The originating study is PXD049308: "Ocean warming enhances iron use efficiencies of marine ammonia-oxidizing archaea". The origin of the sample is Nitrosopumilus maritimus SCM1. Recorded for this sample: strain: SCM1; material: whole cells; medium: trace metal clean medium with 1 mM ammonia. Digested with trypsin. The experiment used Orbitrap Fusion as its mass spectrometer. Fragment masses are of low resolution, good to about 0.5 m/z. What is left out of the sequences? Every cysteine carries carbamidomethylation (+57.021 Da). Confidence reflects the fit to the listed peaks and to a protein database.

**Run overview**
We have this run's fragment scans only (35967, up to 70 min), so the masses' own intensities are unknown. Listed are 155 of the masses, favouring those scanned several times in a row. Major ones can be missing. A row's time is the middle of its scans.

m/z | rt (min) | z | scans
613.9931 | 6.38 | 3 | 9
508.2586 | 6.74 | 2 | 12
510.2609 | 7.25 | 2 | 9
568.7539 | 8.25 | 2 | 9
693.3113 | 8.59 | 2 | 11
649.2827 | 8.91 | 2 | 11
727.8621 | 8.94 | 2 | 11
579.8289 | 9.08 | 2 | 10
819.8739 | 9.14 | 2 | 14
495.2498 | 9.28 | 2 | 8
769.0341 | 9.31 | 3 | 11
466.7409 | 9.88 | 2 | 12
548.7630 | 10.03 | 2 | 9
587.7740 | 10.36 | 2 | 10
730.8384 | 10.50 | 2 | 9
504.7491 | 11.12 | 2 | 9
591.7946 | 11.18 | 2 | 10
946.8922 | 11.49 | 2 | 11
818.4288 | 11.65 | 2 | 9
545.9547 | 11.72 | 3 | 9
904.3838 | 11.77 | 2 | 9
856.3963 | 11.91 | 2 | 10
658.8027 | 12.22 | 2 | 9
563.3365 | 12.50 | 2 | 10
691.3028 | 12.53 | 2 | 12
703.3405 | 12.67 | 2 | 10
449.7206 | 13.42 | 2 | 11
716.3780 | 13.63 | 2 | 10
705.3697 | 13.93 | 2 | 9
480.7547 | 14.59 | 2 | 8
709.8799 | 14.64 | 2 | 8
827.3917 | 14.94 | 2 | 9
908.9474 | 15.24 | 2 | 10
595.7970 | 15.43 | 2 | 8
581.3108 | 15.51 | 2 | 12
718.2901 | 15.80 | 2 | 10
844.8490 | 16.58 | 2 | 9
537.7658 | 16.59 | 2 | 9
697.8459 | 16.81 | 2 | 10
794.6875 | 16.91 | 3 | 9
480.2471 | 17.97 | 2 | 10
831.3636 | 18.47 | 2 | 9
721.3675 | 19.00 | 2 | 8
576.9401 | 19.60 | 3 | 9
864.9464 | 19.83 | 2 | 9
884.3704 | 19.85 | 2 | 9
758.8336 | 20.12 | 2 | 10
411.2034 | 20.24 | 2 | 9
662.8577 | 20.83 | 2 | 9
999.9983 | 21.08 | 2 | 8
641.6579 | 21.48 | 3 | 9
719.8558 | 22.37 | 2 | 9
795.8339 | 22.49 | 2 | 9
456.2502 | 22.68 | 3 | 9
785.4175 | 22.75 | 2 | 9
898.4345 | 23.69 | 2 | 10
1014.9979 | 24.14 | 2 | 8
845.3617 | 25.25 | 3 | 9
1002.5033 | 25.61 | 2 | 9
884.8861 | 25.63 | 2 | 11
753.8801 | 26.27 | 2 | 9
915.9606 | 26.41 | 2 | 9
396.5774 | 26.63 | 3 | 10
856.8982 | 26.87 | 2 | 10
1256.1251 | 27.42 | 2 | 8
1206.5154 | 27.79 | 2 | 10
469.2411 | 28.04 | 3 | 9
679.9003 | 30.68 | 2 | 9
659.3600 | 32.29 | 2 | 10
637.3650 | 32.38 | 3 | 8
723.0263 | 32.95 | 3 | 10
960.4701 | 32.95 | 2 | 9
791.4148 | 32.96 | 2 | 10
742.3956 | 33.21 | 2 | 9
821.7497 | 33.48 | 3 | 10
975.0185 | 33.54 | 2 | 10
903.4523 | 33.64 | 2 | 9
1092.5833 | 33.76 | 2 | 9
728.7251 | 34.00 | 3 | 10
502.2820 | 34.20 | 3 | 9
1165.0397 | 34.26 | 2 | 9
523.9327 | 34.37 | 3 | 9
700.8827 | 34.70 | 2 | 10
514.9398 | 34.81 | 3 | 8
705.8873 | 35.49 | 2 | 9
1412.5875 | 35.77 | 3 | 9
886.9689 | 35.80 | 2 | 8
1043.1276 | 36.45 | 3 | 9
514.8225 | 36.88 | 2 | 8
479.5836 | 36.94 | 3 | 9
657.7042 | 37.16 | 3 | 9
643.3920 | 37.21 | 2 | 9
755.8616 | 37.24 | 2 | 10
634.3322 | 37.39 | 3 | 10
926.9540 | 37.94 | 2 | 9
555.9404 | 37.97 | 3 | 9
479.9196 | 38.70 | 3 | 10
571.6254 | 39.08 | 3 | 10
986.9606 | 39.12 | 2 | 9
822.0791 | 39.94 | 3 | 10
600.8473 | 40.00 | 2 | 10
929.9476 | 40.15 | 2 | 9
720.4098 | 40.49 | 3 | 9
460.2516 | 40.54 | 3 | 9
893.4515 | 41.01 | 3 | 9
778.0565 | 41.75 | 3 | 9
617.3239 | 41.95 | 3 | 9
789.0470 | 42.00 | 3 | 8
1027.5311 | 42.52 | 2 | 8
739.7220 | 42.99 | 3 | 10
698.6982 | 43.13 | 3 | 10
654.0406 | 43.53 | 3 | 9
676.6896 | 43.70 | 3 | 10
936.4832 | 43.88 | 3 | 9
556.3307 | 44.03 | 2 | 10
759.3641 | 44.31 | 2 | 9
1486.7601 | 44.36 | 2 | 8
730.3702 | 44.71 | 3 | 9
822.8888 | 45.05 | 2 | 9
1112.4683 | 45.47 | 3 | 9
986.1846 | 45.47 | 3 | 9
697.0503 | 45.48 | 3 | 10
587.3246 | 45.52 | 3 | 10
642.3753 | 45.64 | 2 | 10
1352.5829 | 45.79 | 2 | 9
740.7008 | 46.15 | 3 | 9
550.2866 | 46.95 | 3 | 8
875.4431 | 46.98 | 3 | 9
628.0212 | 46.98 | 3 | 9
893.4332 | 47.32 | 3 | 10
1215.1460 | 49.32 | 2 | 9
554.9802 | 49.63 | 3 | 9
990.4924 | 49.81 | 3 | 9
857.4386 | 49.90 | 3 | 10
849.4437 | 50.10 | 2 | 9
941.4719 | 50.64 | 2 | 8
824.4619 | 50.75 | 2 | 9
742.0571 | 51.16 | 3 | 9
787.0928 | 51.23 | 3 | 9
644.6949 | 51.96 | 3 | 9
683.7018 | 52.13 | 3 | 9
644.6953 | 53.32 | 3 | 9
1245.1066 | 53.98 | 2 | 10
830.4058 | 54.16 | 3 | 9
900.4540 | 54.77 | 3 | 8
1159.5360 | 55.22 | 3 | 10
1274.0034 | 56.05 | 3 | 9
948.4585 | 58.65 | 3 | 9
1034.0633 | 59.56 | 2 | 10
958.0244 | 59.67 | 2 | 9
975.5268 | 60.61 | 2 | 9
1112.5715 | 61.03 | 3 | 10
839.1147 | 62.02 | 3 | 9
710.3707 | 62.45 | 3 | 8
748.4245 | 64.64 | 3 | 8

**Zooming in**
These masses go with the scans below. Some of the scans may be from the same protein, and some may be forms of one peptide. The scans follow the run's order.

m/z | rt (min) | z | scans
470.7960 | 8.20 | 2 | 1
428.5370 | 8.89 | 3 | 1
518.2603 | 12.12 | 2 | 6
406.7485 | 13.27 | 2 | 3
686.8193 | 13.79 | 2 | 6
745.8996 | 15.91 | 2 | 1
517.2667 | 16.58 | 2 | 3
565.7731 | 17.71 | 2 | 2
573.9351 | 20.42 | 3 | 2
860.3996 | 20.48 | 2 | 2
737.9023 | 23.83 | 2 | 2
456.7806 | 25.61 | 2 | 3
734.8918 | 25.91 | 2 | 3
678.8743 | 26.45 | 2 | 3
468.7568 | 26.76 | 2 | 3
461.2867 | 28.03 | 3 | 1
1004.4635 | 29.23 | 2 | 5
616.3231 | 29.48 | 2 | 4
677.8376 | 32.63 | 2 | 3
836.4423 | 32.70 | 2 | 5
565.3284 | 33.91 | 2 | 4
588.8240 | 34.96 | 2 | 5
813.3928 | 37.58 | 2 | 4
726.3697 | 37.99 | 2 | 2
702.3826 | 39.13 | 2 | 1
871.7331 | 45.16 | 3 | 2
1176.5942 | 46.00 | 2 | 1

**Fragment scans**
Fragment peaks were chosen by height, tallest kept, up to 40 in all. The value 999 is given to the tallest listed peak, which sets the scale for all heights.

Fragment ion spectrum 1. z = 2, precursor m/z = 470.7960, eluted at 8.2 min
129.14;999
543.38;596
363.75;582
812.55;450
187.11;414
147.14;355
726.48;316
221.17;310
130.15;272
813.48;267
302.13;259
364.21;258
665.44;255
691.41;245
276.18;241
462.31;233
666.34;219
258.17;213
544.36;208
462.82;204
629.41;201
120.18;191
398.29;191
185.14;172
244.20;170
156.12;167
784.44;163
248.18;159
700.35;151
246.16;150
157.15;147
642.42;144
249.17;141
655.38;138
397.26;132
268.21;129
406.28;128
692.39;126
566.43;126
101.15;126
Annotation:
| m/z | ion |
|---|---|
| 101.15 | a1 |
| 129.14 | y1-H2O |
| 147.14 | y1 |
| 248.18 | b5^2+ |
| 258.17 | y2-H2O |
| 276.18 | y2 |
| 398.29 | b4 |
| 543.38 | y5 |
| 544.36 | y5 13C |
| 566.43 | b6 |
| 642.42 | y6 |
| 665.44 | b7 |
| 812.55 | y8 |
| 813.48 | y8 13C |
Candidate: KGIVPAVEK (prob. 0.99)

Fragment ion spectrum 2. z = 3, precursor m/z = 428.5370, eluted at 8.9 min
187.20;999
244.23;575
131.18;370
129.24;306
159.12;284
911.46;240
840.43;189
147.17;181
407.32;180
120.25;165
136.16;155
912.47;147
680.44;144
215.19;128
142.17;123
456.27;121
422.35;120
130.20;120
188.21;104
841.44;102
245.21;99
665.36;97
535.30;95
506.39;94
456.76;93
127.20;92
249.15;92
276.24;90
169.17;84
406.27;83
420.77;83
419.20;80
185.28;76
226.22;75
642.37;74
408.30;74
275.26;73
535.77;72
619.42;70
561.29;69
Annotation:
| m/z | ion |
|---|---|
| 120.25 | F immonium |
| 129.24 | y1-H2O |
| 147.17 | y1 |
| 187.20 | a2 |
| 215.19 | b2 |
| 275.26 | y2 |
| 276.24 | y4^2+ |
| 420.77 | y6^2+ |
| 422.35 | y3 |
| 456.27 | y7^2+ |
| 535.30 | y9^2+ |
| 680.44 | y5 |
| 840.43 | y6 |
| 841.44 | y6 13C |
| 911.46 | y7 |
| 912.47 | y7 13C |
Candidate: DVSAACEEFKK (prob. 0.99)

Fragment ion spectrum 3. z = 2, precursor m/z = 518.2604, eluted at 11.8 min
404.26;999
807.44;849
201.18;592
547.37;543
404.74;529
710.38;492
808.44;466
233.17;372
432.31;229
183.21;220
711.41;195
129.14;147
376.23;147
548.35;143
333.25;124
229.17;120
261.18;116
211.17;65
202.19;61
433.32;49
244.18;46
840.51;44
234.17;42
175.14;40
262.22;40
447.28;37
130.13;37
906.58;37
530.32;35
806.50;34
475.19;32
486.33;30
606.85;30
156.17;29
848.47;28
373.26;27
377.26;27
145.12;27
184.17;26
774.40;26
Annotation:
| m/z | ion |
|---|---|
| 175.14 | y1 |
| 201.18 | a2 |
| 211.17 | b2-H2O |
| 229.17 | b2 |
| 244.18 | y2-H2O |
| 262.22 | y2 |
| 333.25 | y3 |
| 404.26 | y7^2+ |
| 432.31 | y4 |
| 433.32 | y4 13C |
| 530.32 | y5-NH3 |
| 547.37 | y5 |
| 548.35 | y5 13C |
| 710.38 | y6 |
| 711.41 | y6 13C |
| 774.40 | b7 |
| 807.44 | y7 |
| 808.44 | y7 13C |
| 906.58 | y8 |
Candidate: EVPYDVASR (prob. 0.99)

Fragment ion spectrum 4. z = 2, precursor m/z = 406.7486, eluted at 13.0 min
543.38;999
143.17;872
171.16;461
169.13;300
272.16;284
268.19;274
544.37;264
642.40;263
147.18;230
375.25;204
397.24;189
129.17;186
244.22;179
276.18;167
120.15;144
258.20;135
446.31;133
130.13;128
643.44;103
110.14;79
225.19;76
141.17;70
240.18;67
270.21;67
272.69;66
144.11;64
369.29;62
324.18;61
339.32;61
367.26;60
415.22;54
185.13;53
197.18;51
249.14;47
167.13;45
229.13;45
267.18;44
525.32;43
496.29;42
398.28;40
Relative to scan 1, this peptide measures about 128.09 Da lighter. The peaks in common include that scan's y1, y2, y5 and y6. Shifted by that mass: scan 1's b4 to 270.21 (b3 here).
Annotation:
| m/z | ion |
|---|---|
| 129.17 | y1-H2O |
| 143.17 | a2 |
| 147.18 | y1 |
| 171.16 | b2 |
| 258.20 | y2-H2O |
| 270.21 | b3 |
| 272.16 | y5^2+ |
| 276.18 | y2 |
| 339.32 | a4 |
| 367.26 | b4 |
| 375.25 | y3 |
| 446.31 | y4 |
| 525.32 | y5-H2O |
| 543.38 | y5 |
| 544.37 | y5 13C |
| 642.40 | y6 |
| 643.44 | y6 13C |
Candidate: GIVPAVEK (prob. 0.99)

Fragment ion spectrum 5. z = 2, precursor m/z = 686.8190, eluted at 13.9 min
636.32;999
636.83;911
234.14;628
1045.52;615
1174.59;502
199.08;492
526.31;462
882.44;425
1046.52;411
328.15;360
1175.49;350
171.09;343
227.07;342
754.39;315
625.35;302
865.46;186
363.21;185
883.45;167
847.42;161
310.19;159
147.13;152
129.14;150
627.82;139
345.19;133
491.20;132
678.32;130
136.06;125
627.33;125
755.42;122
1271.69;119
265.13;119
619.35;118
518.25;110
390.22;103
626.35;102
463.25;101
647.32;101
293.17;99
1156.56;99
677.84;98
Annotation:
| m/z | ion |
|---|---|
| 129.14 | y1-H2O |
| 136.06 | Y immonium |
| 147.13 | y1 |
| 171.09 | a2 |
| 199.08 | b2 |
| 234.14 | y2 |
| 310.19 | b3-H2O |
| 328.15 | b3 |
| 345.19 | y3-H2O |
| 363.21 | y3 |
| 463.25 | a4 |
| 491.20 | b4 |
| 526.31 | y4 |
| 619.35 | b5 |
| 625.35 | y5 |
| 626.35 | y5 13C |
| 627.33 | y10-H2O^2+ |
| 636.32 | y10^2+ |
| 677.84 | precursor-H2O^2+ |
| 754.39 | y6 |
| 755.42 | y6 13C |
| 847.42 | b7 |
| 865.46 | y7-NH3 |
| 882.44 | y7 |
| 883.45 | y7 13C |
| 1045.52 | y8 |
| 1046.52 | y8 13C |
| 1156.56 | y9-H2O |
| 1174.59 | y9 |
| 1175.49 | y9 13C |
| 1271.69 | y10 |
Candidate: TPEYQEVYESK (prob. 0.99)

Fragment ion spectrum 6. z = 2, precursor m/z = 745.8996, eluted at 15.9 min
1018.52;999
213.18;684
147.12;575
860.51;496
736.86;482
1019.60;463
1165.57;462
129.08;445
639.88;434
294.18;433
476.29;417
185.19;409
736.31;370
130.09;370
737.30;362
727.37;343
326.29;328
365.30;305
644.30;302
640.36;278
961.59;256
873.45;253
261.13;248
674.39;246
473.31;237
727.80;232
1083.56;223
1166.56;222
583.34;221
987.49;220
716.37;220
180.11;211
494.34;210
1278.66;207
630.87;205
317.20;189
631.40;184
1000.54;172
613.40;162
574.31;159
Annotation:
| m/z | ion |
|---|---|
| 129.08 | y1-H2O |
| 147.12 | y1 |
| 185.19 | a2 |
| 213.18 | b2 |
| 317.20 | y3 |
| 326.29 | b3 |
| 473.31 | b4 |
| 574.31 | y12-H2O^2+ |
| 583.34 | y12^2+ |
| 613.40 | b6-H2O |
| 630.87 | y13-H2O^2+ |
| 631.40 | b6 |
| 639.88 | y13^2+ |
| 674.39 | y7 |
| 736.86 | precursor-H2O^2+ |
| 860.51 | y9 |
| 961.59 | y10 |
| 1000.54 | y11-H2O |
| 1018.52 | y11 |
| 1019.60 | y11 13C |
| 1165.57 | y12 |
| 1166.56 | y12 13C |
| 1278.66 | y13 |
Candidate: VLLM(ox)GTGESAAQVAK (prob. 0.99)

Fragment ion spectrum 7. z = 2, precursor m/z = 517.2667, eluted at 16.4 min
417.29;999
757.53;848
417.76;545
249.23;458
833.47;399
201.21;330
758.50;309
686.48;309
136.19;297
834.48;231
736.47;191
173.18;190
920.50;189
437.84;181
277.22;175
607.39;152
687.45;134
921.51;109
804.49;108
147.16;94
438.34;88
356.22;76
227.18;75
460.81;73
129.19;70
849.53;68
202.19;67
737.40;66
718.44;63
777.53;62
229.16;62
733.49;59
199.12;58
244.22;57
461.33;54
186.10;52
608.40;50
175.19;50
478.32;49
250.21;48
Annotation:
| m/z | ion |
|---|---|
| 129.19 | y1-H2O |
| 147.16 | y1 |
| 173.18 | a2 |
| 201.21 | b2 |
| 417.29 | y7^2+ |
| 460.81 | y8^2+ |
| 461.33 | y4-NH3 |
| 478.32 | y4 |
| 607.39 | y5 |
| 608.40 | y5 13C |
| 718.44 | y6-H2O |
| 736.47 | y6 |
| 737.40 | y6 13C |
| 833.47 | y7 |
| 834.48 | y7 13C |
| 920.50 | y8 |
| 921.51 | y8 13C |
Candidate: LSPEESMLK (prob. 0.99)

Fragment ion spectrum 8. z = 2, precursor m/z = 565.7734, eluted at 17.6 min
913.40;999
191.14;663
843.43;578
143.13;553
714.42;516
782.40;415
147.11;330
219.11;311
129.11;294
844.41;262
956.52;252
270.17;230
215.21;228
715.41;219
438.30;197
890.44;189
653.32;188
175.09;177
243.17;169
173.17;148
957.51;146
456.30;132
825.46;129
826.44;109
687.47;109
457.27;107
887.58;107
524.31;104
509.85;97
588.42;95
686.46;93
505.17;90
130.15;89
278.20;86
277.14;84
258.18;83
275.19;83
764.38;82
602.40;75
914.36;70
Annotation:
| m/z | ion |
|---|---|
| 129.11 | y1-H2O |
| 147.11 | y1 or a2 |
| 175.09 | b2 |
| 258.18 | y2-NH3 |
| 270.17 | b3-H2O |
| 275.19 | y2 |
| 438.30 | y3 |
| 714.42 | y5 |
| 715.41 | y5 13C |
| 825.46 | y6-H2O |
| 843.43 | y6 |
| 844.41 | y6 13C |
| 956.52 | y7 |
| 957.51 | y7 13C |
Candidate: SSLEFEYQK (prob. 0.99)

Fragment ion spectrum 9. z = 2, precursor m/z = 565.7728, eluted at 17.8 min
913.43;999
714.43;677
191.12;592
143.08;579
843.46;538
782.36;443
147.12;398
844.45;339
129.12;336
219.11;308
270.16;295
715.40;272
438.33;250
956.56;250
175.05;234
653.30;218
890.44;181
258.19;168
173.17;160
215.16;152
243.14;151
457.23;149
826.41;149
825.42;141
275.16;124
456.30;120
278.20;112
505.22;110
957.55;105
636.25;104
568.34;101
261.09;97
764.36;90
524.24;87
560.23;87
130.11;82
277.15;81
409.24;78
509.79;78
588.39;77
Same precursor as scan 8 and at about the same time. The peaks in common include scan 8's b2, y2, y3, y5, y6 and y7.
Annotation:
| m/z | ion |
|---|---|
| 129.12 | y1-H2O |
| 147.12 | a2 or y1 |
| 175.05 | b2 |
| 258.19 | y2-NH3 |
| 270.16 | b3-H2O |
| 275.16 | y2 |
| 438.33 | y3 |
| 714.43 | y5 |
| 715.40 | y5 13C |
| 825.42 | y6-H2O |
| 826.41 | y6-NH3 |
| 843.46 | y6 |
| 844.45 | y6 13C |
| 956.56 | y7 |
| 957.55 | y7 13C |
Candidate: SSLEFEYQK (prob. 0.99)

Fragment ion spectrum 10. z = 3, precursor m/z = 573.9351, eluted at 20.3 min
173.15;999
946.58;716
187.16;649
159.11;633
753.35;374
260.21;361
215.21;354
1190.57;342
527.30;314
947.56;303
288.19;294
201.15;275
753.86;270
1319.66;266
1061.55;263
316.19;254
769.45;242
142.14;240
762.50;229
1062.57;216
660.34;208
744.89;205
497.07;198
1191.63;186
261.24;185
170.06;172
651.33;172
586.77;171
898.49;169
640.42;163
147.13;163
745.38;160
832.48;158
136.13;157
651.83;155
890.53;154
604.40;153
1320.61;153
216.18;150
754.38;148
Annotation:
| m/z | ion |
|---|---|
| 136.13 | Y immonium |
| 147.13 | y1 |
| 159.11 | W immonium |
| 187.16 | a2 |
| 201.15 | b3^2+ |
| 215.21 | b2 |
| 261.24 | y2 |
| 527.30 | y4 |
| 586.77 | y9-H2O^2+ |
| 640.42 | y5 |
| 651.33 | y10-H2O^2+ |
| 660.34 | y10^2+ |
| 753.35 | y11^2+ |
| 769.45 | y6 |
| 898.49 | y7 |
| 1061.55 | y8 |
| 1062.57 | y8 13C |
| 1190.57 | y9 |
| 1191.63 | y9 13C |
| 1319.66 | y10 |
| 1320.61 | y10 13C |
Candidate: LTWEEYEELHENK (prob. 0.99)

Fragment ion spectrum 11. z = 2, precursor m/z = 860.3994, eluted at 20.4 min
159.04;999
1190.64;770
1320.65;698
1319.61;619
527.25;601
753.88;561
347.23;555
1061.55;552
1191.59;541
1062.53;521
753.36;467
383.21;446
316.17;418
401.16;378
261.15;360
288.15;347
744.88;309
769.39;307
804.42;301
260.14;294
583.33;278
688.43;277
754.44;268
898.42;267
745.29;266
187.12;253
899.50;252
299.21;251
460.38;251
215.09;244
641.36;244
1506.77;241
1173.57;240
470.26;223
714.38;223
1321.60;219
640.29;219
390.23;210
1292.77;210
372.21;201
The same neutral mass as scan 10, at another charge and at about the same time. The peaks in common include scan 10's y4, y5, y6, y7, y8, y9, y10 and y11^2+.
Annotation:
| m/z | ion |
|---|---|
| 159.04 | W immonium |
| 187.12 | a2 |
| 215.09 | b2 |
| 261.15 | y2 |
| 372.21 | y3-H2O |
| 383.21 | b3-H2O |
| 390.23 | y3 |
| 401.16 | b3 |
| 527.25 | y4 |
| 640.29 | y5 |
| 641.36 | b5-H2O |
| 753.36 | y11^2+ |
| 769.39 | y6 |
| 898.42 | y7 |
| 1061.55 | y8 |
| 1173.57 | y9-NH3 |
| 1190.64 | y9 |
| 1191.59 | y9 13C |
| 1319.61 | y10 |
Candidate: LTWEEYEELHENK (prob. 0.99)

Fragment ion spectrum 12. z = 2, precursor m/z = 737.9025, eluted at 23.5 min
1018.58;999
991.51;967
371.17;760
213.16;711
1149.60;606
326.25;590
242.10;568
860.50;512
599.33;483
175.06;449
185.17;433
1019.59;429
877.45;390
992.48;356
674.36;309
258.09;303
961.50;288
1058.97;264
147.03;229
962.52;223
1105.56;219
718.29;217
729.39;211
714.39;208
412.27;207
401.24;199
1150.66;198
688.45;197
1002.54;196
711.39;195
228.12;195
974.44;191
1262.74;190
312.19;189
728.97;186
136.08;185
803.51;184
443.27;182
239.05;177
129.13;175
Relative to scan 6, this peptide measures about 15.99 Da lighter. The peaks in common include that scan's b2, b3, y1, y7, y9, y10 and y11. Shifted by that mass: scan 6's y12 to 1149.60, y13 to 1262.74.
Annotation:
| m/z | ion |
|---|---|
| 129.13 | y1-H2O |
| 147.03 | y1 |
| 185.17 | a2 |
| 213.16 | b2 |
| 326.25 | b3 |
| 674.36 | y7 |
| 688.45 | y14^2+ |
| 728.97 | precursor-H2O^2+ |
| 803.51 | y8 |
| 860.50 | y9 |
| 961.50 | y10 |
| 962.52 | y10 13C |
| 1002.54 | a11 |
| 1018.58 | y11 |
| 1019.59 | y11 13C |
| 1149.60 | y12 |
| 1150.66 | y12 13C |
| 1262.74 | y13 |
Candidate: VLLMGTGESAAQVAK (prob. 0.99)

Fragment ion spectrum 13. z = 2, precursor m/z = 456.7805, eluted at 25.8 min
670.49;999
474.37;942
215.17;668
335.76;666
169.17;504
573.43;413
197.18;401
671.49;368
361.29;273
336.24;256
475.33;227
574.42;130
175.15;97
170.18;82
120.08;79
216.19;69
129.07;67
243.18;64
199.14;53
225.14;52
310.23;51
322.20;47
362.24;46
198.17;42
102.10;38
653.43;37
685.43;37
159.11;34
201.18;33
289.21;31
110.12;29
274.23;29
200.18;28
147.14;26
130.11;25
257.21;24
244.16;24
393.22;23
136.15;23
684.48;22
Annotation:
| m/z | ion |
|---|---|
| 102.10 | a1 |
| 175.15 | y1 |
| 215.17 | a2 |
| 225.14 | b2-H2O |
| 243.18 | b2 |
| 257.21 | y2-NH3 |
| 274.23 | y2 |
| 322.20 | b3-H2O |
| 335.76 | y6^2+ |
| 361.29 | y3 |
| 362.24 | y3 13C |
| 474.37 | y4 |
| 475.33 | y4 13C |
| 573.43 | y5 |
| 574.42 | y5 13C |
| 653.43 | y6-NH3 |
| 670.49 | y6 |
| 671.49 | y6 13C |
Candidate: ELPVLSVR (prob. 0.99)

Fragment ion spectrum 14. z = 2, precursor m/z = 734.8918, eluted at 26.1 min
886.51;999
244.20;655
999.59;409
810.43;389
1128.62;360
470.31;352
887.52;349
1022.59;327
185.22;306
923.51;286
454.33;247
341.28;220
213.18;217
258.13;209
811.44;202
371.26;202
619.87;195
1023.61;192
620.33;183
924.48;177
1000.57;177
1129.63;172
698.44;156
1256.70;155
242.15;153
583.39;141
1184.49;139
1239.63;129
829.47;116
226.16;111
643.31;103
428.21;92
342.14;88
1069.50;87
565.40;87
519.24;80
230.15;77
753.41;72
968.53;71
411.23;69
Annotation:
| m/z | ion |
|---|---|
| 185.22 | a2 |
| 213.18 | b2 |
| 226.16 | y2-H2O |
| 244.20 | y2 |
| 341.28 | b3 |
| 454.33 | y4 |
| 470.31 | b4 |
| 565.40 | b5-H2O or y5-H2O |
| 583.39 | y5 or b5 |
| 619.87 | y11-H2O^2+ |
| 698.44 | y6 |
| 753.41 | b7-H2O |
| 829.47 | y7 |
| 886.51 | y8 |
| 887.52 | y8 13C |
| 999.59 | y9 |
| 1000.57 | y9 13C |
| 1128.62 | y10 |
| 1129.63 | y10 13C |
| 1239.63 | y11-NH3 |
| 1256.70 | y11 |
Candidate: VLQEIGMDEPIPK (prob. 0.99)

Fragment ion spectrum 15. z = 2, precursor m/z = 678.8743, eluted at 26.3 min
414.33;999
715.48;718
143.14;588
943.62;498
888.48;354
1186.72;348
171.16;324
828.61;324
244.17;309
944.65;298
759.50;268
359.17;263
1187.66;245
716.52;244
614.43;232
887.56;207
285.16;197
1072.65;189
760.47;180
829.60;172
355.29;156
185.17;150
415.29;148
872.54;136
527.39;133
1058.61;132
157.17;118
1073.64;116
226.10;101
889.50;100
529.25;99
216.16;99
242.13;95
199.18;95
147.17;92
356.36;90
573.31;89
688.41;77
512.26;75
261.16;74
Annotation:
| m/z | ion |
|---|---|
| 143.14 | a2 |
| 147.17 | y1 |
| 171.16 | b2 |
| 285.16 | b3 |
| 414.33 | y4 |
| 415.29 | y4 13C |
| 512.26 | b5-NH3 |
| 527.39 | y5 |
| 529.25 | b5 |
| 614.43 | y6 |
| 715.48 | y7 |
| 716.52 | y7 13C |
| 828.61 | y8 |
| 829.60 | y8 13C |
| 943.62 | y9 |
| 944.65 | y9 13C |
| 1072.65 | y10 |
| 1073.64 | y10 13C |
| 1186.72 | y11 |
| 1187.66 | y11 13C |
Candidate: AVNEDITSLPGIK (prob. 0.99)

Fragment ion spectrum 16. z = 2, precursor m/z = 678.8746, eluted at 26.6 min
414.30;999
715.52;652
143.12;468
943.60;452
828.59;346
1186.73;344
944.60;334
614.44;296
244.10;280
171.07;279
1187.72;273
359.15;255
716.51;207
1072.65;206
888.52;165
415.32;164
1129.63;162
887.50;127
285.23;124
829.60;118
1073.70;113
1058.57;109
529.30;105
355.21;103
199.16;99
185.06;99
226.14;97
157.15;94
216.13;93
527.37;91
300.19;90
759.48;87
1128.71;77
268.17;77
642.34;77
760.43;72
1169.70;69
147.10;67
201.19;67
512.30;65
The same precursor as scan 15 and at about the same time. The peaks in common include scan 15's y1, y5, y6, y7, y8, y9, y10 and y11.
Annotation:
| m/z | ion |
|---|---|
| 143.12 | a2 |
| 147.10 | y1 |
| 171.07 | b2 |
| 268.17 | b3-NH3 |
| 285.23 | b3 |
| 300.19 | y3-NH3 |
| 414.30 | y4 or b4 |
| 512.30 | b5-NH3 |
| 527.37 | y5 |
| 529.30 | b5 |
| 614.44 | y6 |
| 642.34 | b6 |
| 715.52 | y7 |
| 716.51 | y7 13C |
| 828.59 | y8 |
| 829.60 | y8 13C |
| 943.60 | y9 |
| 944.60 | y9 13C |
| 1072.65 | y10 |
| 1073.70 | y10 13C |
| 1169.70 | y11-NH3 |
| 1186.73 | y11 |
| 1187.72 | y11 13C |
Candidate: AVNEDITSLPGIK (prob. 0.99)

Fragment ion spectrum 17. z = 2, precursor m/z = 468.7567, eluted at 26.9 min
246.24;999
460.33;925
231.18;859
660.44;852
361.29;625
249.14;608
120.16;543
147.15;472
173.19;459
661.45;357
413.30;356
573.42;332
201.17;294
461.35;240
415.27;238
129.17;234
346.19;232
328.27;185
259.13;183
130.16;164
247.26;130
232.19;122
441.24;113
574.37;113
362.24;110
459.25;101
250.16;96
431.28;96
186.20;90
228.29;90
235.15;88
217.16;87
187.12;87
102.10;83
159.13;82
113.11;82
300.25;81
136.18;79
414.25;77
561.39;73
Annotation:
| m/z | ion |
|---|---|
| 102.10 | a1 |
| 120.16 | F immonium |
| 129.17 | y1-H2O |
| 147.15 | y1 |
| 228.29 | y2-H2O |
| 246.24 | y2 |
| 249.14 | a2 |
| 259.13 | b2-H2O |
| 346.19 | b3-H2O |
| 361.29 | y3 |
| 362.24 | y3 13C |
| 459.25 | b4-H2O |
| 460.33 | y4 |
| 461.35 | y4 13C |
| 573.42 | y5 |
| 574.37 | y5 13C |
| 660.44 | y6 |
| 661.45 | y6 13C |
Candidate: EFSLVDVK (prob. 0.99)

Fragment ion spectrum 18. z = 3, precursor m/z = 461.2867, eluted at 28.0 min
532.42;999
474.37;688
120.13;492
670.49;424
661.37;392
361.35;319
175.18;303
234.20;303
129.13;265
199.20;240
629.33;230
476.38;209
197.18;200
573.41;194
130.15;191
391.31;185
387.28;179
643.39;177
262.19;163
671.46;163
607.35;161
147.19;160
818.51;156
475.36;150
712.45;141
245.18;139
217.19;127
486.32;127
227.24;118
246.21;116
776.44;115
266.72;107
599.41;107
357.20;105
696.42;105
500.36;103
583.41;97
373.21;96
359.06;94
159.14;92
Compared with scan 13, this peptide measures about 469.29 Da heavier. Recurring here: that scan's y1, y3, y4, y5 and y6. Moved by the same mass: that scan's b2 to 712.45 (b6 here).
Annotation:
| m/z | ion |
|---|---|
| 175.18 | y1 |
| 199.20 | a2 |
| 227.24 | b2 |
| 361.35 | y3 |
| 474.37 | y4 |
| 475.36 | y4 13C |
| 573.41 | y5 |
| 599.41 | b5 |
| 670.49 | y6 |
| 671.46 | y6 13C |
| 712.45 | b6 |
Candidate: IIDKELPVLSVR (prob. 0.98)

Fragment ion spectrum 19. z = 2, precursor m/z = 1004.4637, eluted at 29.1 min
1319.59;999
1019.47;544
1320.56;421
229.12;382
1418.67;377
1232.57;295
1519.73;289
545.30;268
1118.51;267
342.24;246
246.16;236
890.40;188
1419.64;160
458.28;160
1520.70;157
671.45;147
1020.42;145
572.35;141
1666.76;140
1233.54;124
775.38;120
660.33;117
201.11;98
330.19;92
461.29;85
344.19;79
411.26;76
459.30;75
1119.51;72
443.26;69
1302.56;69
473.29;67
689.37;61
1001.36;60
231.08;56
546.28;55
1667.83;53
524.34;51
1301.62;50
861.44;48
Annotation:
| m/z | ion |
|---|---|
| 201.11 | a2 |
| 229.12 | b2 |
| 246.16 | y2 |
| 342.24 | b3 |
| 344.19 | y3-NH3 |
| 458.28 | y4 |
| 461.29 | a4 |
| 545.30 | y5 |
| 546.28 | y5 13C |
| 572.35 | b5-H2O |
| 660.33 | y6 |
| 671.45 | b6-H2O |
| 689.37 | b6 |
| 775.38 | y7 |
| 890.40 | y8 |
| 1001.36 | y9-H2O |
| 1019.47 | y9 |
| 1020.42 | y9 13C |
| 1118.51 | y10 |
| 1119.51 | y10 13C |
| 1232.57 | y11 |
| 1233.54 | y11 13C |
| 1301.62 | y12-H2O |
| 1302.56 | y12-NH3 |
| 1319.59 | y12 |
| 1320.56 | y12 13C |
| 1418.67 | y13 |
| 1419.64 | y13 13C |
| 1519.73 | y14 |
| 1520.70 | y14 13C |
| 1666.76 | y15 |
| 1667.83 | y15 13C |
Candidate: VEIFTVSNVEDDDSPDAR (prob. 0.99)

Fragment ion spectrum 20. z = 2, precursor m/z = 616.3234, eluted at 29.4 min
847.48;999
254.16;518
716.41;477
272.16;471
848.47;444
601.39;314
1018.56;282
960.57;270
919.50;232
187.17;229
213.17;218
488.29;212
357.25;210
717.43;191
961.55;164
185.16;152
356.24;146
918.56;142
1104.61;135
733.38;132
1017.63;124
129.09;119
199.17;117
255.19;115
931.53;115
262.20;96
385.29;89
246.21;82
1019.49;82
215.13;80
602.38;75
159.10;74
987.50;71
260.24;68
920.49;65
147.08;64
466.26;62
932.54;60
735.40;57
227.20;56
Annotation:
| m/z | ion |
|---|---|
| 159.10 | b2 |
| 254.16 | b3-H2O or y2-H2O |
| 272.16 | b3 or y2 |
| 357.25 | a4 |
| 385.29 | b4 |
| 488.29 | y4 |
| 601.39 | y5 |
| 602.38 | y5 13C |
| 716.41 | y6 |
| 717.43 | y6 13C |
| 847.48 | y7 |
| 848.47 | y7 13C |
| 960.57 | y8 |
| 961.55 | y8 13C |
Candidate: GTLIMDISEPR (prob. 0.99)

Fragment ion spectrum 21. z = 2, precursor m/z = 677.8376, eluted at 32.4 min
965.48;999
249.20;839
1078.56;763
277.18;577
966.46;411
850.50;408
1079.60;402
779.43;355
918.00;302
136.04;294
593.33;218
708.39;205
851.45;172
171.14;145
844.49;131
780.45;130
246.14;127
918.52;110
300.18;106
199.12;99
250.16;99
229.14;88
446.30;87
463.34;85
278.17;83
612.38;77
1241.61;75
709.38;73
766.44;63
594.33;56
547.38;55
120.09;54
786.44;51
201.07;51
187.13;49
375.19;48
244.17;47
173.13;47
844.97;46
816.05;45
Annotation:
| m/z | ion |
|---|---|
| 120.09 | F immonium |
| 136.04 | Y immonium |
| 229.14 | y2-NH3 |
| 246.14 | y2 |
| 249.20 | a2 |
| 277.18 | b2 |
| 375.19 | y3 |
| 446.30 | y4 |
| 593.33 | y5 |
| 594.33 | y5 13C |
| 612.38 | y11-H2O^2+ |
| 708.39 | y6 |
| 709.38 | y6 13C |
| 779.43 | y7 |
| 780.45 | y7 13C |
| 850.50 | y8 |
| 851.45 | y8 13C |
| 965.48 | y9 |
| 966.46 | y9 13C |
| 1078.56 | y10 |
| 1079.60 | y10 13C |
| 1241.61 | y11 |
Candidate: LYIDAADFAEAR (prob. 0.99)

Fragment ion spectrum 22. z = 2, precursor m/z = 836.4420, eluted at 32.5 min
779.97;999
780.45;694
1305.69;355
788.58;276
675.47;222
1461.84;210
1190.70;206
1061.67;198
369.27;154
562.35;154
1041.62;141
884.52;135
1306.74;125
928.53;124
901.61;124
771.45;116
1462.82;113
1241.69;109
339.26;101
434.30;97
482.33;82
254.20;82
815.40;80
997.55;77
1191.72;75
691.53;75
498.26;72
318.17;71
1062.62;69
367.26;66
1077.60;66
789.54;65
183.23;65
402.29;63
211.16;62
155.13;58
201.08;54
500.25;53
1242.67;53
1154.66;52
Annotation:
| m/z | ion |
|---|---|
| 183.23 | a2 |
| 211.16 | b2 |
| 339.26 | a4 |
| 367.26 | b4 |
| 434.30 | y4 |
| 482.33 | b5 |
| 562.35 | y5 |
| 675.47 | y6 |
| 771.45 | b7 |
| 779.97 | y14^2+ |
| 788.58 | y7 |
| 789.54 | y7 13C |
| 884.52 | b8 |
| 901.61 | y8 |
| 997.55 | b9 |
| 1061.67 | y9 |
| 1062.62 | y9 13C |
| 1190.70 | y10 |
| 1191.72 | y10 13C |
| 1305.69 | y11 |
| 1306.74 | y11 13C |
| 1461.84 | y13 |
| 1462.82 | y13 13C |
Candidate: IPGVDECIIIQTASR (prob. 0.99)

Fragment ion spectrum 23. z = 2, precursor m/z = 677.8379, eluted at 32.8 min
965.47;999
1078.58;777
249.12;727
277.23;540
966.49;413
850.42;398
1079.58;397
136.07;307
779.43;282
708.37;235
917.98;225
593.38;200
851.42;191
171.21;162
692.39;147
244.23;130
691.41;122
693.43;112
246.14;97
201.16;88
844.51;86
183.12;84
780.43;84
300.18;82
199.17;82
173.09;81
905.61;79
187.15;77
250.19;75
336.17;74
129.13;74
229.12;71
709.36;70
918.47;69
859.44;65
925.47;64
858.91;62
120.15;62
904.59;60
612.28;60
The same precursor as scan 21 and at about the same time. The peaks in common include scan 21's b2, y2, y5, y6, y7, y8, y9 and y10.
Annotation:
| m/z | ion |
|---|---|
| 120.15 | F immonium |
| 136.07 | Y immonium |
| 229.12 | y2-NH3 |
| 246.14 | y2 |
| 249.12 | a2 |
| 277.23 | b2 |
| 593.38 | y5 |
| 612.28 | y11-H2O^2+ |
| 691.41 | y6-NH3 |
| 708.37 | y6 |
| 709.36 | y6 13C |
| 779.43 | y7 |
| 780.43 | y7 13C |
| 850.42 | y8 |
| 851.42 | y8 13C |
| 965.47 | y9 |
| 966.49 | y9 13C |
| 1078.58 | y10 |
| 1079.58 | y10 13C |
Candidate: LYIDAADFAEAR (prob. 0.99)

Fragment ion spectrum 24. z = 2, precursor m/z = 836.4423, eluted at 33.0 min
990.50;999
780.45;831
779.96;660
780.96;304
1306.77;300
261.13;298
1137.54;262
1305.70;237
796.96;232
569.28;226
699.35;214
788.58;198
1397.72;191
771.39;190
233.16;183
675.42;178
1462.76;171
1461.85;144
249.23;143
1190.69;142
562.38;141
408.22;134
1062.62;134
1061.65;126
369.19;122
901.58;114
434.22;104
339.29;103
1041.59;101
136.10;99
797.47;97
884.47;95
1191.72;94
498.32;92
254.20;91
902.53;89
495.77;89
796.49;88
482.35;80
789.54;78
Same precursor as scan 22 and at about the same time. Shared peaks include that scan's y6, y7, y8, y9, y10, y11, y13 and y14^2+.
Annotation:
| m/z | ion |
|---|---|
| 339.29 | a4 |
| 434.22 | y4 |
| 482.35 | b5 |
| 562.38 | y5 |
| 675.42 | y6 |
| 771.39 | b7 |
| 779.96 | y14^2+ |
| 788.58 | y7 |
| 789.54 | y7 13C |
| 884.47 | b8 |
| 901.58 | y8 |
| 1061.65 | y9 |
| 1190.69 | y10 |
| 1191.72 | y10 13C |
| 1305.70 | y11 |
| 1461.85 | y13 |
Candidate: IPGVDECIIIQTASR (prob. 0.99)

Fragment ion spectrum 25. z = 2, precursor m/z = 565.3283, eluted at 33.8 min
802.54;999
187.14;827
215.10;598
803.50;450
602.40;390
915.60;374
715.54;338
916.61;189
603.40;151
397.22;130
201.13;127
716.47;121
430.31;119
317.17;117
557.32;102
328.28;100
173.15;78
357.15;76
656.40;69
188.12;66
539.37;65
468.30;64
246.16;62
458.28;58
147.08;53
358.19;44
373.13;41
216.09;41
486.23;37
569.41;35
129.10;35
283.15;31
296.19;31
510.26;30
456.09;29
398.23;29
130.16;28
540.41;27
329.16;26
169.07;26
Annotation:
| m/z | ion |
|---|---|
| 129.10 | y1-H2O |
| 147.08 | y1 |
| 187.14 | a2 |
| 215.10 | b2 |
| 246.16 | y2 |
| 317.17 | y3 |
| 328.28 | b3 |
| 397.22 | b4-H2O |
| 430.31 | y4 |
| 458.28 | y9^2+ |
| 510.26 | b5-H2O |
| 602.40 | y6 |
| 603.40 | y6 13C |
| 715.54 | y7 |
| 716.47 | y7 13C |
| 802.54 | y8 |
| 803.50 | y8 13C |
| 915.60 | y9 |
| 916.61 | y9 13C |
Candidate: DVISLGDIAVK (prob. 0.99)

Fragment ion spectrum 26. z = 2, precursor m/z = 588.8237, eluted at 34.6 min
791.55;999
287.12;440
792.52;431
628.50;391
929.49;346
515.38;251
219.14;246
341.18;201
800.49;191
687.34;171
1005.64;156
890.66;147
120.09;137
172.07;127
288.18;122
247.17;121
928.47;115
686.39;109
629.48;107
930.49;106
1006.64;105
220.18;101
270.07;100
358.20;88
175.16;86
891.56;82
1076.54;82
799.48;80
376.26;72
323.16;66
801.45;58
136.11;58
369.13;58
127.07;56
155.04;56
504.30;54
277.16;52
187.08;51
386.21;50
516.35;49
Annotation:
| m/z | ion |
|---|---|
| 136.11 | Y immonium |
| 155.04 | b2-NH3 |
| 172.07 | b2 |
| 175.16 | y1 |
| 270.07 | b3-NH3 |
| 287.12 | b3 |
| 358.20 | a4 |
| 369.13 | b4-NH3 |
| 386.21 | b4 |
| 515.38 | y4 |
| 516.35 | y4 13C |
| 628.50 | y5 |
| 629.48 | y5 13C |
| 791.55 | y6 |
| 792.52 | y6 13C |
| 890.66 | y7 |
| 891.56 | y7 13C |
| 1005.64 | y8 |
| 1006.64 | y8 13C |
Candidate: GNDVYLNLLR (prob. 0.99)

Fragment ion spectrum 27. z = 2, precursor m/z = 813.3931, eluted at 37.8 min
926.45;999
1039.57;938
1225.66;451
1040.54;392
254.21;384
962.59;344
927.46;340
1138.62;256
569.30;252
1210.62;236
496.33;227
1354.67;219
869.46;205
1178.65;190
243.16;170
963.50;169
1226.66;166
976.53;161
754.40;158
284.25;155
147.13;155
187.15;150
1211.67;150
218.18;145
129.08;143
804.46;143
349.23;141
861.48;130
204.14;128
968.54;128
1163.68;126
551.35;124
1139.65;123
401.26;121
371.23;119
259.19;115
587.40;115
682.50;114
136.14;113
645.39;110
Annotation:
| m/z | ion |
|---|---|
| 129.08 | y1-H2O |
| 147.13 | y1 |
| 218.18 | y2 |
| 254.21 | b3-H2O |
| 349.23 | y3 |
| 401.26 | b4 |
| 496.33 | y4 |
| 569.30 | b6-H2O |
| 587.40 | b6 |
| 682.50 | b7-H2O |
| 754.40 | y6 |
| 804.46 | precursor-H2O^2+ |
| 869.46 | y7 |
| 926.45 | y8 |
| 927.46 | y8 13C |
| 1039.57 | y9 |
| 1040.54 | y9 13C |
| 1138.62 | y10 |
| 1139.65 | y10 13C |
| 1225.66 | y11 |
| 1226.66 | y11 13C |
| 1354.67 | y12 |
Candidate: GTIESVLGDEEFMAK (prob. 0.99)

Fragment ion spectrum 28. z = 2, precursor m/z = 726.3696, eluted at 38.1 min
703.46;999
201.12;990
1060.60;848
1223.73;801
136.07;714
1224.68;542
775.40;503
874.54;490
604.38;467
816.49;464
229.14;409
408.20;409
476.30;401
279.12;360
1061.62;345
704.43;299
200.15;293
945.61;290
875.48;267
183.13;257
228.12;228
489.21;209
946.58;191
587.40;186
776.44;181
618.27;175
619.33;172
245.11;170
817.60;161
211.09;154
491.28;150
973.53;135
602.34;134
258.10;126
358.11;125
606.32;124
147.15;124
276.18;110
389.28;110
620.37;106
Annotation:
| m/z | ion |
|---|---|
| 136.07 | Y immonium |
| 147.15 | y1 |
| 201.12 | a2 |
| 211.09 | b2-H2O |
| 229.14 | b2 |
| 258.10 | y2-H2O |
| 276.18 | y2 |
| 389.28 | y3 |
| 476.30 | y4 |
| 489.21 | b4-H2O |
| 587.40 | y5-NH3 |
| 604.38 | y5 |
| 618.27 | b5-H2O |
| 703.46 | y6 |
| 704.43 | y6 13C |
| 816.49 | y7 |
| 817.60 | y7 13C |
| 945.61 | y8 |
| 946.58 | y8 13C |
| 1060.60 | y9 |
| 1061.62 | y9 13C |
| 1223.73 | y10 |
| 1224.68 | y10 13C |
Candidate: EVYDEIVQSLEK (prob. 0.99)

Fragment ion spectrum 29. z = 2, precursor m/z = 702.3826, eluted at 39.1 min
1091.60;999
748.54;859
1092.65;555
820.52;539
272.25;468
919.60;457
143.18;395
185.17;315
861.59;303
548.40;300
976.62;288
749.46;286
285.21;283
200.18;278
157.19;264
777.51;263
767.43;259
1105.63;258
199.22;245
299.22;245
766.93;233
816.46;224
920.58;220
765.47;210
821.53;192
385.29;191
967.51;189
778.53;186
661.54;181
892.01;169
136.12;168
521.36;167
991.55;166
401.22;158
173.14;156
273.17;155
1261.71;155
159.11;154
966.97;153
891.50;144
Annotation:
| m/z | ion |
|---|---|
| 136.12 | Y immonium |
| 143.18 | b2 |
| 157.19 | y1-H2O |
| 200.18 | b3 |
| 272.25 | y2 |
| 285.21 | a4 |
| 385.29 | y3 |
| 548.40 | y4 |
| 661.54 | y5 |
| 748.54 | y6 |
| 749.46 | y6 13C |
| 861.59 | y7 |
| 976.62 | y8 |
| 991.55 | a10 |
| 1091.60 | y9 |
| 1092.65 | y9 13C |
| 1261.71 | y11 |
Candidate: AAGIDDISIYIPR (prob. 0.99)

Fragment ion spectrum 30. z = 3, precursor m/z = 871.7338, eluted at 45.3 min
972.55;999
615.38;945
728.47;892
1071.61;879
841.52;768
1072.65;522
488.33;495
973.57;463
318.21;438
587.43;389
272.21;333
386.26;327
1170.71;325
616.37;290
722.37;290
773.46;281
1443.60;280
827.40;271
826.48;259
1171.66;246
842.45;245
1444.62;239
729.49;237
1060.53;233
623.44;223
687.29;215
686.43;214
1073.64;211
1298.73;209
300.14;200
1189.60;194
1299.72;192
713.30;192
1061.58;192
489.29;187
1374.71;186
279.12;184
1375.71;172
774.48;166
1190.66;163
Annotation:
| m/z | ion |
|---|---|
| 272.21 | y2 |
| 279.12 | b2 |
| 386.26 | y3 |
| 615.38 | y5 |
| 616.37 | y5 13C |
| 713.30 | b15-H2O^2+ |
| 722.37 | b15^2+ |
| 728.47 | y6 |
| 729.49 | y6 13C |
| 827.40 | b8 |
| 841.52 | y7 |
| 842.45 | y7 13C |
| 972.55 | y8 |
| 973.57 | y8 13C |
| 1071.61 | y9 |
| 1072.65 | y9 13C |
| 1170.71 | y10 |
| 1298.73 | y12 |
| 1299.72 | y12 13C |
| 1443.60 | b15 |
| 1444.62 | b15 13C |
Candidate: YDMGSSGEMTQGAGAVVMLLNDNPR (prob. 0.99)

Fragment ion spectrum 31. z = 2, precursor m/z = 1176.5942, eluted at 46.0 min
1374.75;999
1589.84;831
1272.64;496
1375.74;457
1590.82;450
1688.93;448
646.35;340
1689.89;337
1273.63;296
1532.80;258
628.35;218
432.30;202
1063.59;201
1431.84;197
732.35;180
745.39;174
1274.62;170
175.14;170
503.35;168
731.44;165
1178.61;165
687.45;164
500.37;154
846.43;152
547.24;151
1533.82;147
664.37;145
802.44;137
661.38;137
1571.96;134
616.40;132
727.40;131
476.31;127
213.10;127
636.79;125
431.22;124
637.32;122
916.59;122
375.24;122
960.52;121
Annotation:
| m/z | ion |
|---|---|
| 213.10 | b3-NH3 |
| 375.24 | y3 |
| 432.30 | y4 |
| 503.35 | y5 |
| 547.24 | b6-H2O |
| 616.40 | y6 |
| 646.35 | b7-H2O |
| 664.37 | b7 |
| 687.45 | y7 |
| 745.39 | b8-H2O |
| 802.44 | y8 or b9-H2O |
| 916.59 | y9 |
| 960.52 | b11-H2O |
| 1063.59 | y10 |
| 1178.61 | y11 |
| 1374.75 | y13 |
| 1375.74 | y13 13C |
| 1532.80 | y15 |
| 1533.82 | y15 13C |
| 1589.84 | y16 |
| 1590.82 | y16 13C |
| 1688.93 | y17 |
| 1689.89 | y17 13C |
Candidate: ATGFSTVVGGTPVDFNDALAGLDK (prob. 0.99)

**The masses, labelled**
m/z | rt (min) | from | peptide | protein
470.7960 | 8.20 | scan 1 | KGIVPAVEK | hemA
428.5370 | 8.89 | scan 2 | DVSAACEEFKK | hemA
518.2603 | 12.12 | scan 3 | EVPYDVASR | hemA
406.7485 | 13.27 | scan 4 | GIVPAVEK | hemA
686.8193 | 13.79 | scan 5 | TPEYQEVYESK | Hydroxymethylglutaryl-CoA synthase (A9A5L3)
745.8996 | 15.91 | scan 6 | VLLM(ox)GTGESAAQVAK | hemA
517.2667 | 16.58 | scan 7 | LSPEESMLK | Hydroxymethylglutaryl-CoA synthase (A9A5L3)
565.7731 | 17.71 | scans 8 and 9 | SSLEFEYQK | Hydroxymethylglutaryl-CoA synthase (A9A5L3)
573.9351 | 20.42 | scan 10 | LTWEEYEELHENK | Hydroxymethylglutaryl-CoA synthase (A9A5L3)
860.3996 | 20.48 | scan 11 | LTWEEYEELHENK | Hydroxymethylglutaryl-CoA synthase (A9A5L3)
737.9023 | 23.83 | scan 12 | VLLMGTGESAAQVAK | hemA
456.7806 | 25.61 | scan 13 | ELPVLSVR | hemA
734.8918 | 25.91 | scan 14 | VLQEIGMDEPIPK | Hydroxymethylglutaryl-CoA synthase (A9A5L3)
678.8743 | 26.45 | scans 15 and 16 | AVNEDITSLPGIK | hemA
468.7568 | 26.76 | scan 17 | EFSLVDVK | Hydroxymethylglutaryl-CoA synthase (A9A5L3)
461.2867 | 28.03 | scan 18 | IIDKELPVLSVR | hemA
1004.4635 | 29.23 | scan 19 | VEIFTVSNVEDDDSPDAR | hemA
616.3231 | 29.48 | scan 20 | GTLIMDISEPR | hemA
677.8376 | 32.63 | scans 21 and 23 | LYIDAADFAEAR | Hydroxymethylglutaryl-CoA synthase (A9A5L3)
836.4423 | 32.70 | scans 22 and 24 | IPGVDECIIIQTASR | hemA
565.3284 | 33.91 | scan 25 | DVISLGDIAVK | hemA
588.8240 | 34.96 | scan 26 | GNDVYLNLLR | hemA
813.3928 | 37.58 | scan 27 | GTIESVLGDEEFMAK | Hydroxymethylglutaryl-CoA synthase (A9A5L3)
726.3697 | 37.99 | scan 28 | EVYDEIVQSLEK | hemA
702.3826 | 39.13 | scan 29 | AAGIDDISIYIPR | Hydroxymethylglutaryl-CoA synthase (A9A5L3)
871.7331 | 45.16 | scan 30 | YDMGSSGEMTQGAGAVVMLLNDNPR | Hydroxymethylglutaryl-CoA synthase (A9A5L3)
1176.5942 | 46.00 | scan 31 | ATGFSTVVGGTPVDFNDALAGLDK | hemA

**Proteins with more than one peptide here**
- Scans 1, 2, 3, 4, 6, 12, 13, 15, 16, 18, 19, 20, 22, 24, 25, 26, 28 and 31: 15 peptides of Glutamyl-tRNA reductase (hemA, A9A333). These scans cover residues 30-73, 112-121, 135-146, 180-190, 204-218, 224-232, 237-260, 290-313 and 332-352 of its 358 residues.
- Scans 5, 7, 8, 9, 10, 11, 14, 17, 21, 23, 27, 29 and 30: 10 peptides of Hydroxymethylglutaryl-CoA synthase (Nmar_0828, A9A5L3). These scans cover residues 2-26, 153-177, 283-295, 299-313, 324-334, 359-367, 417-438 and 442-449 of its 464 residues.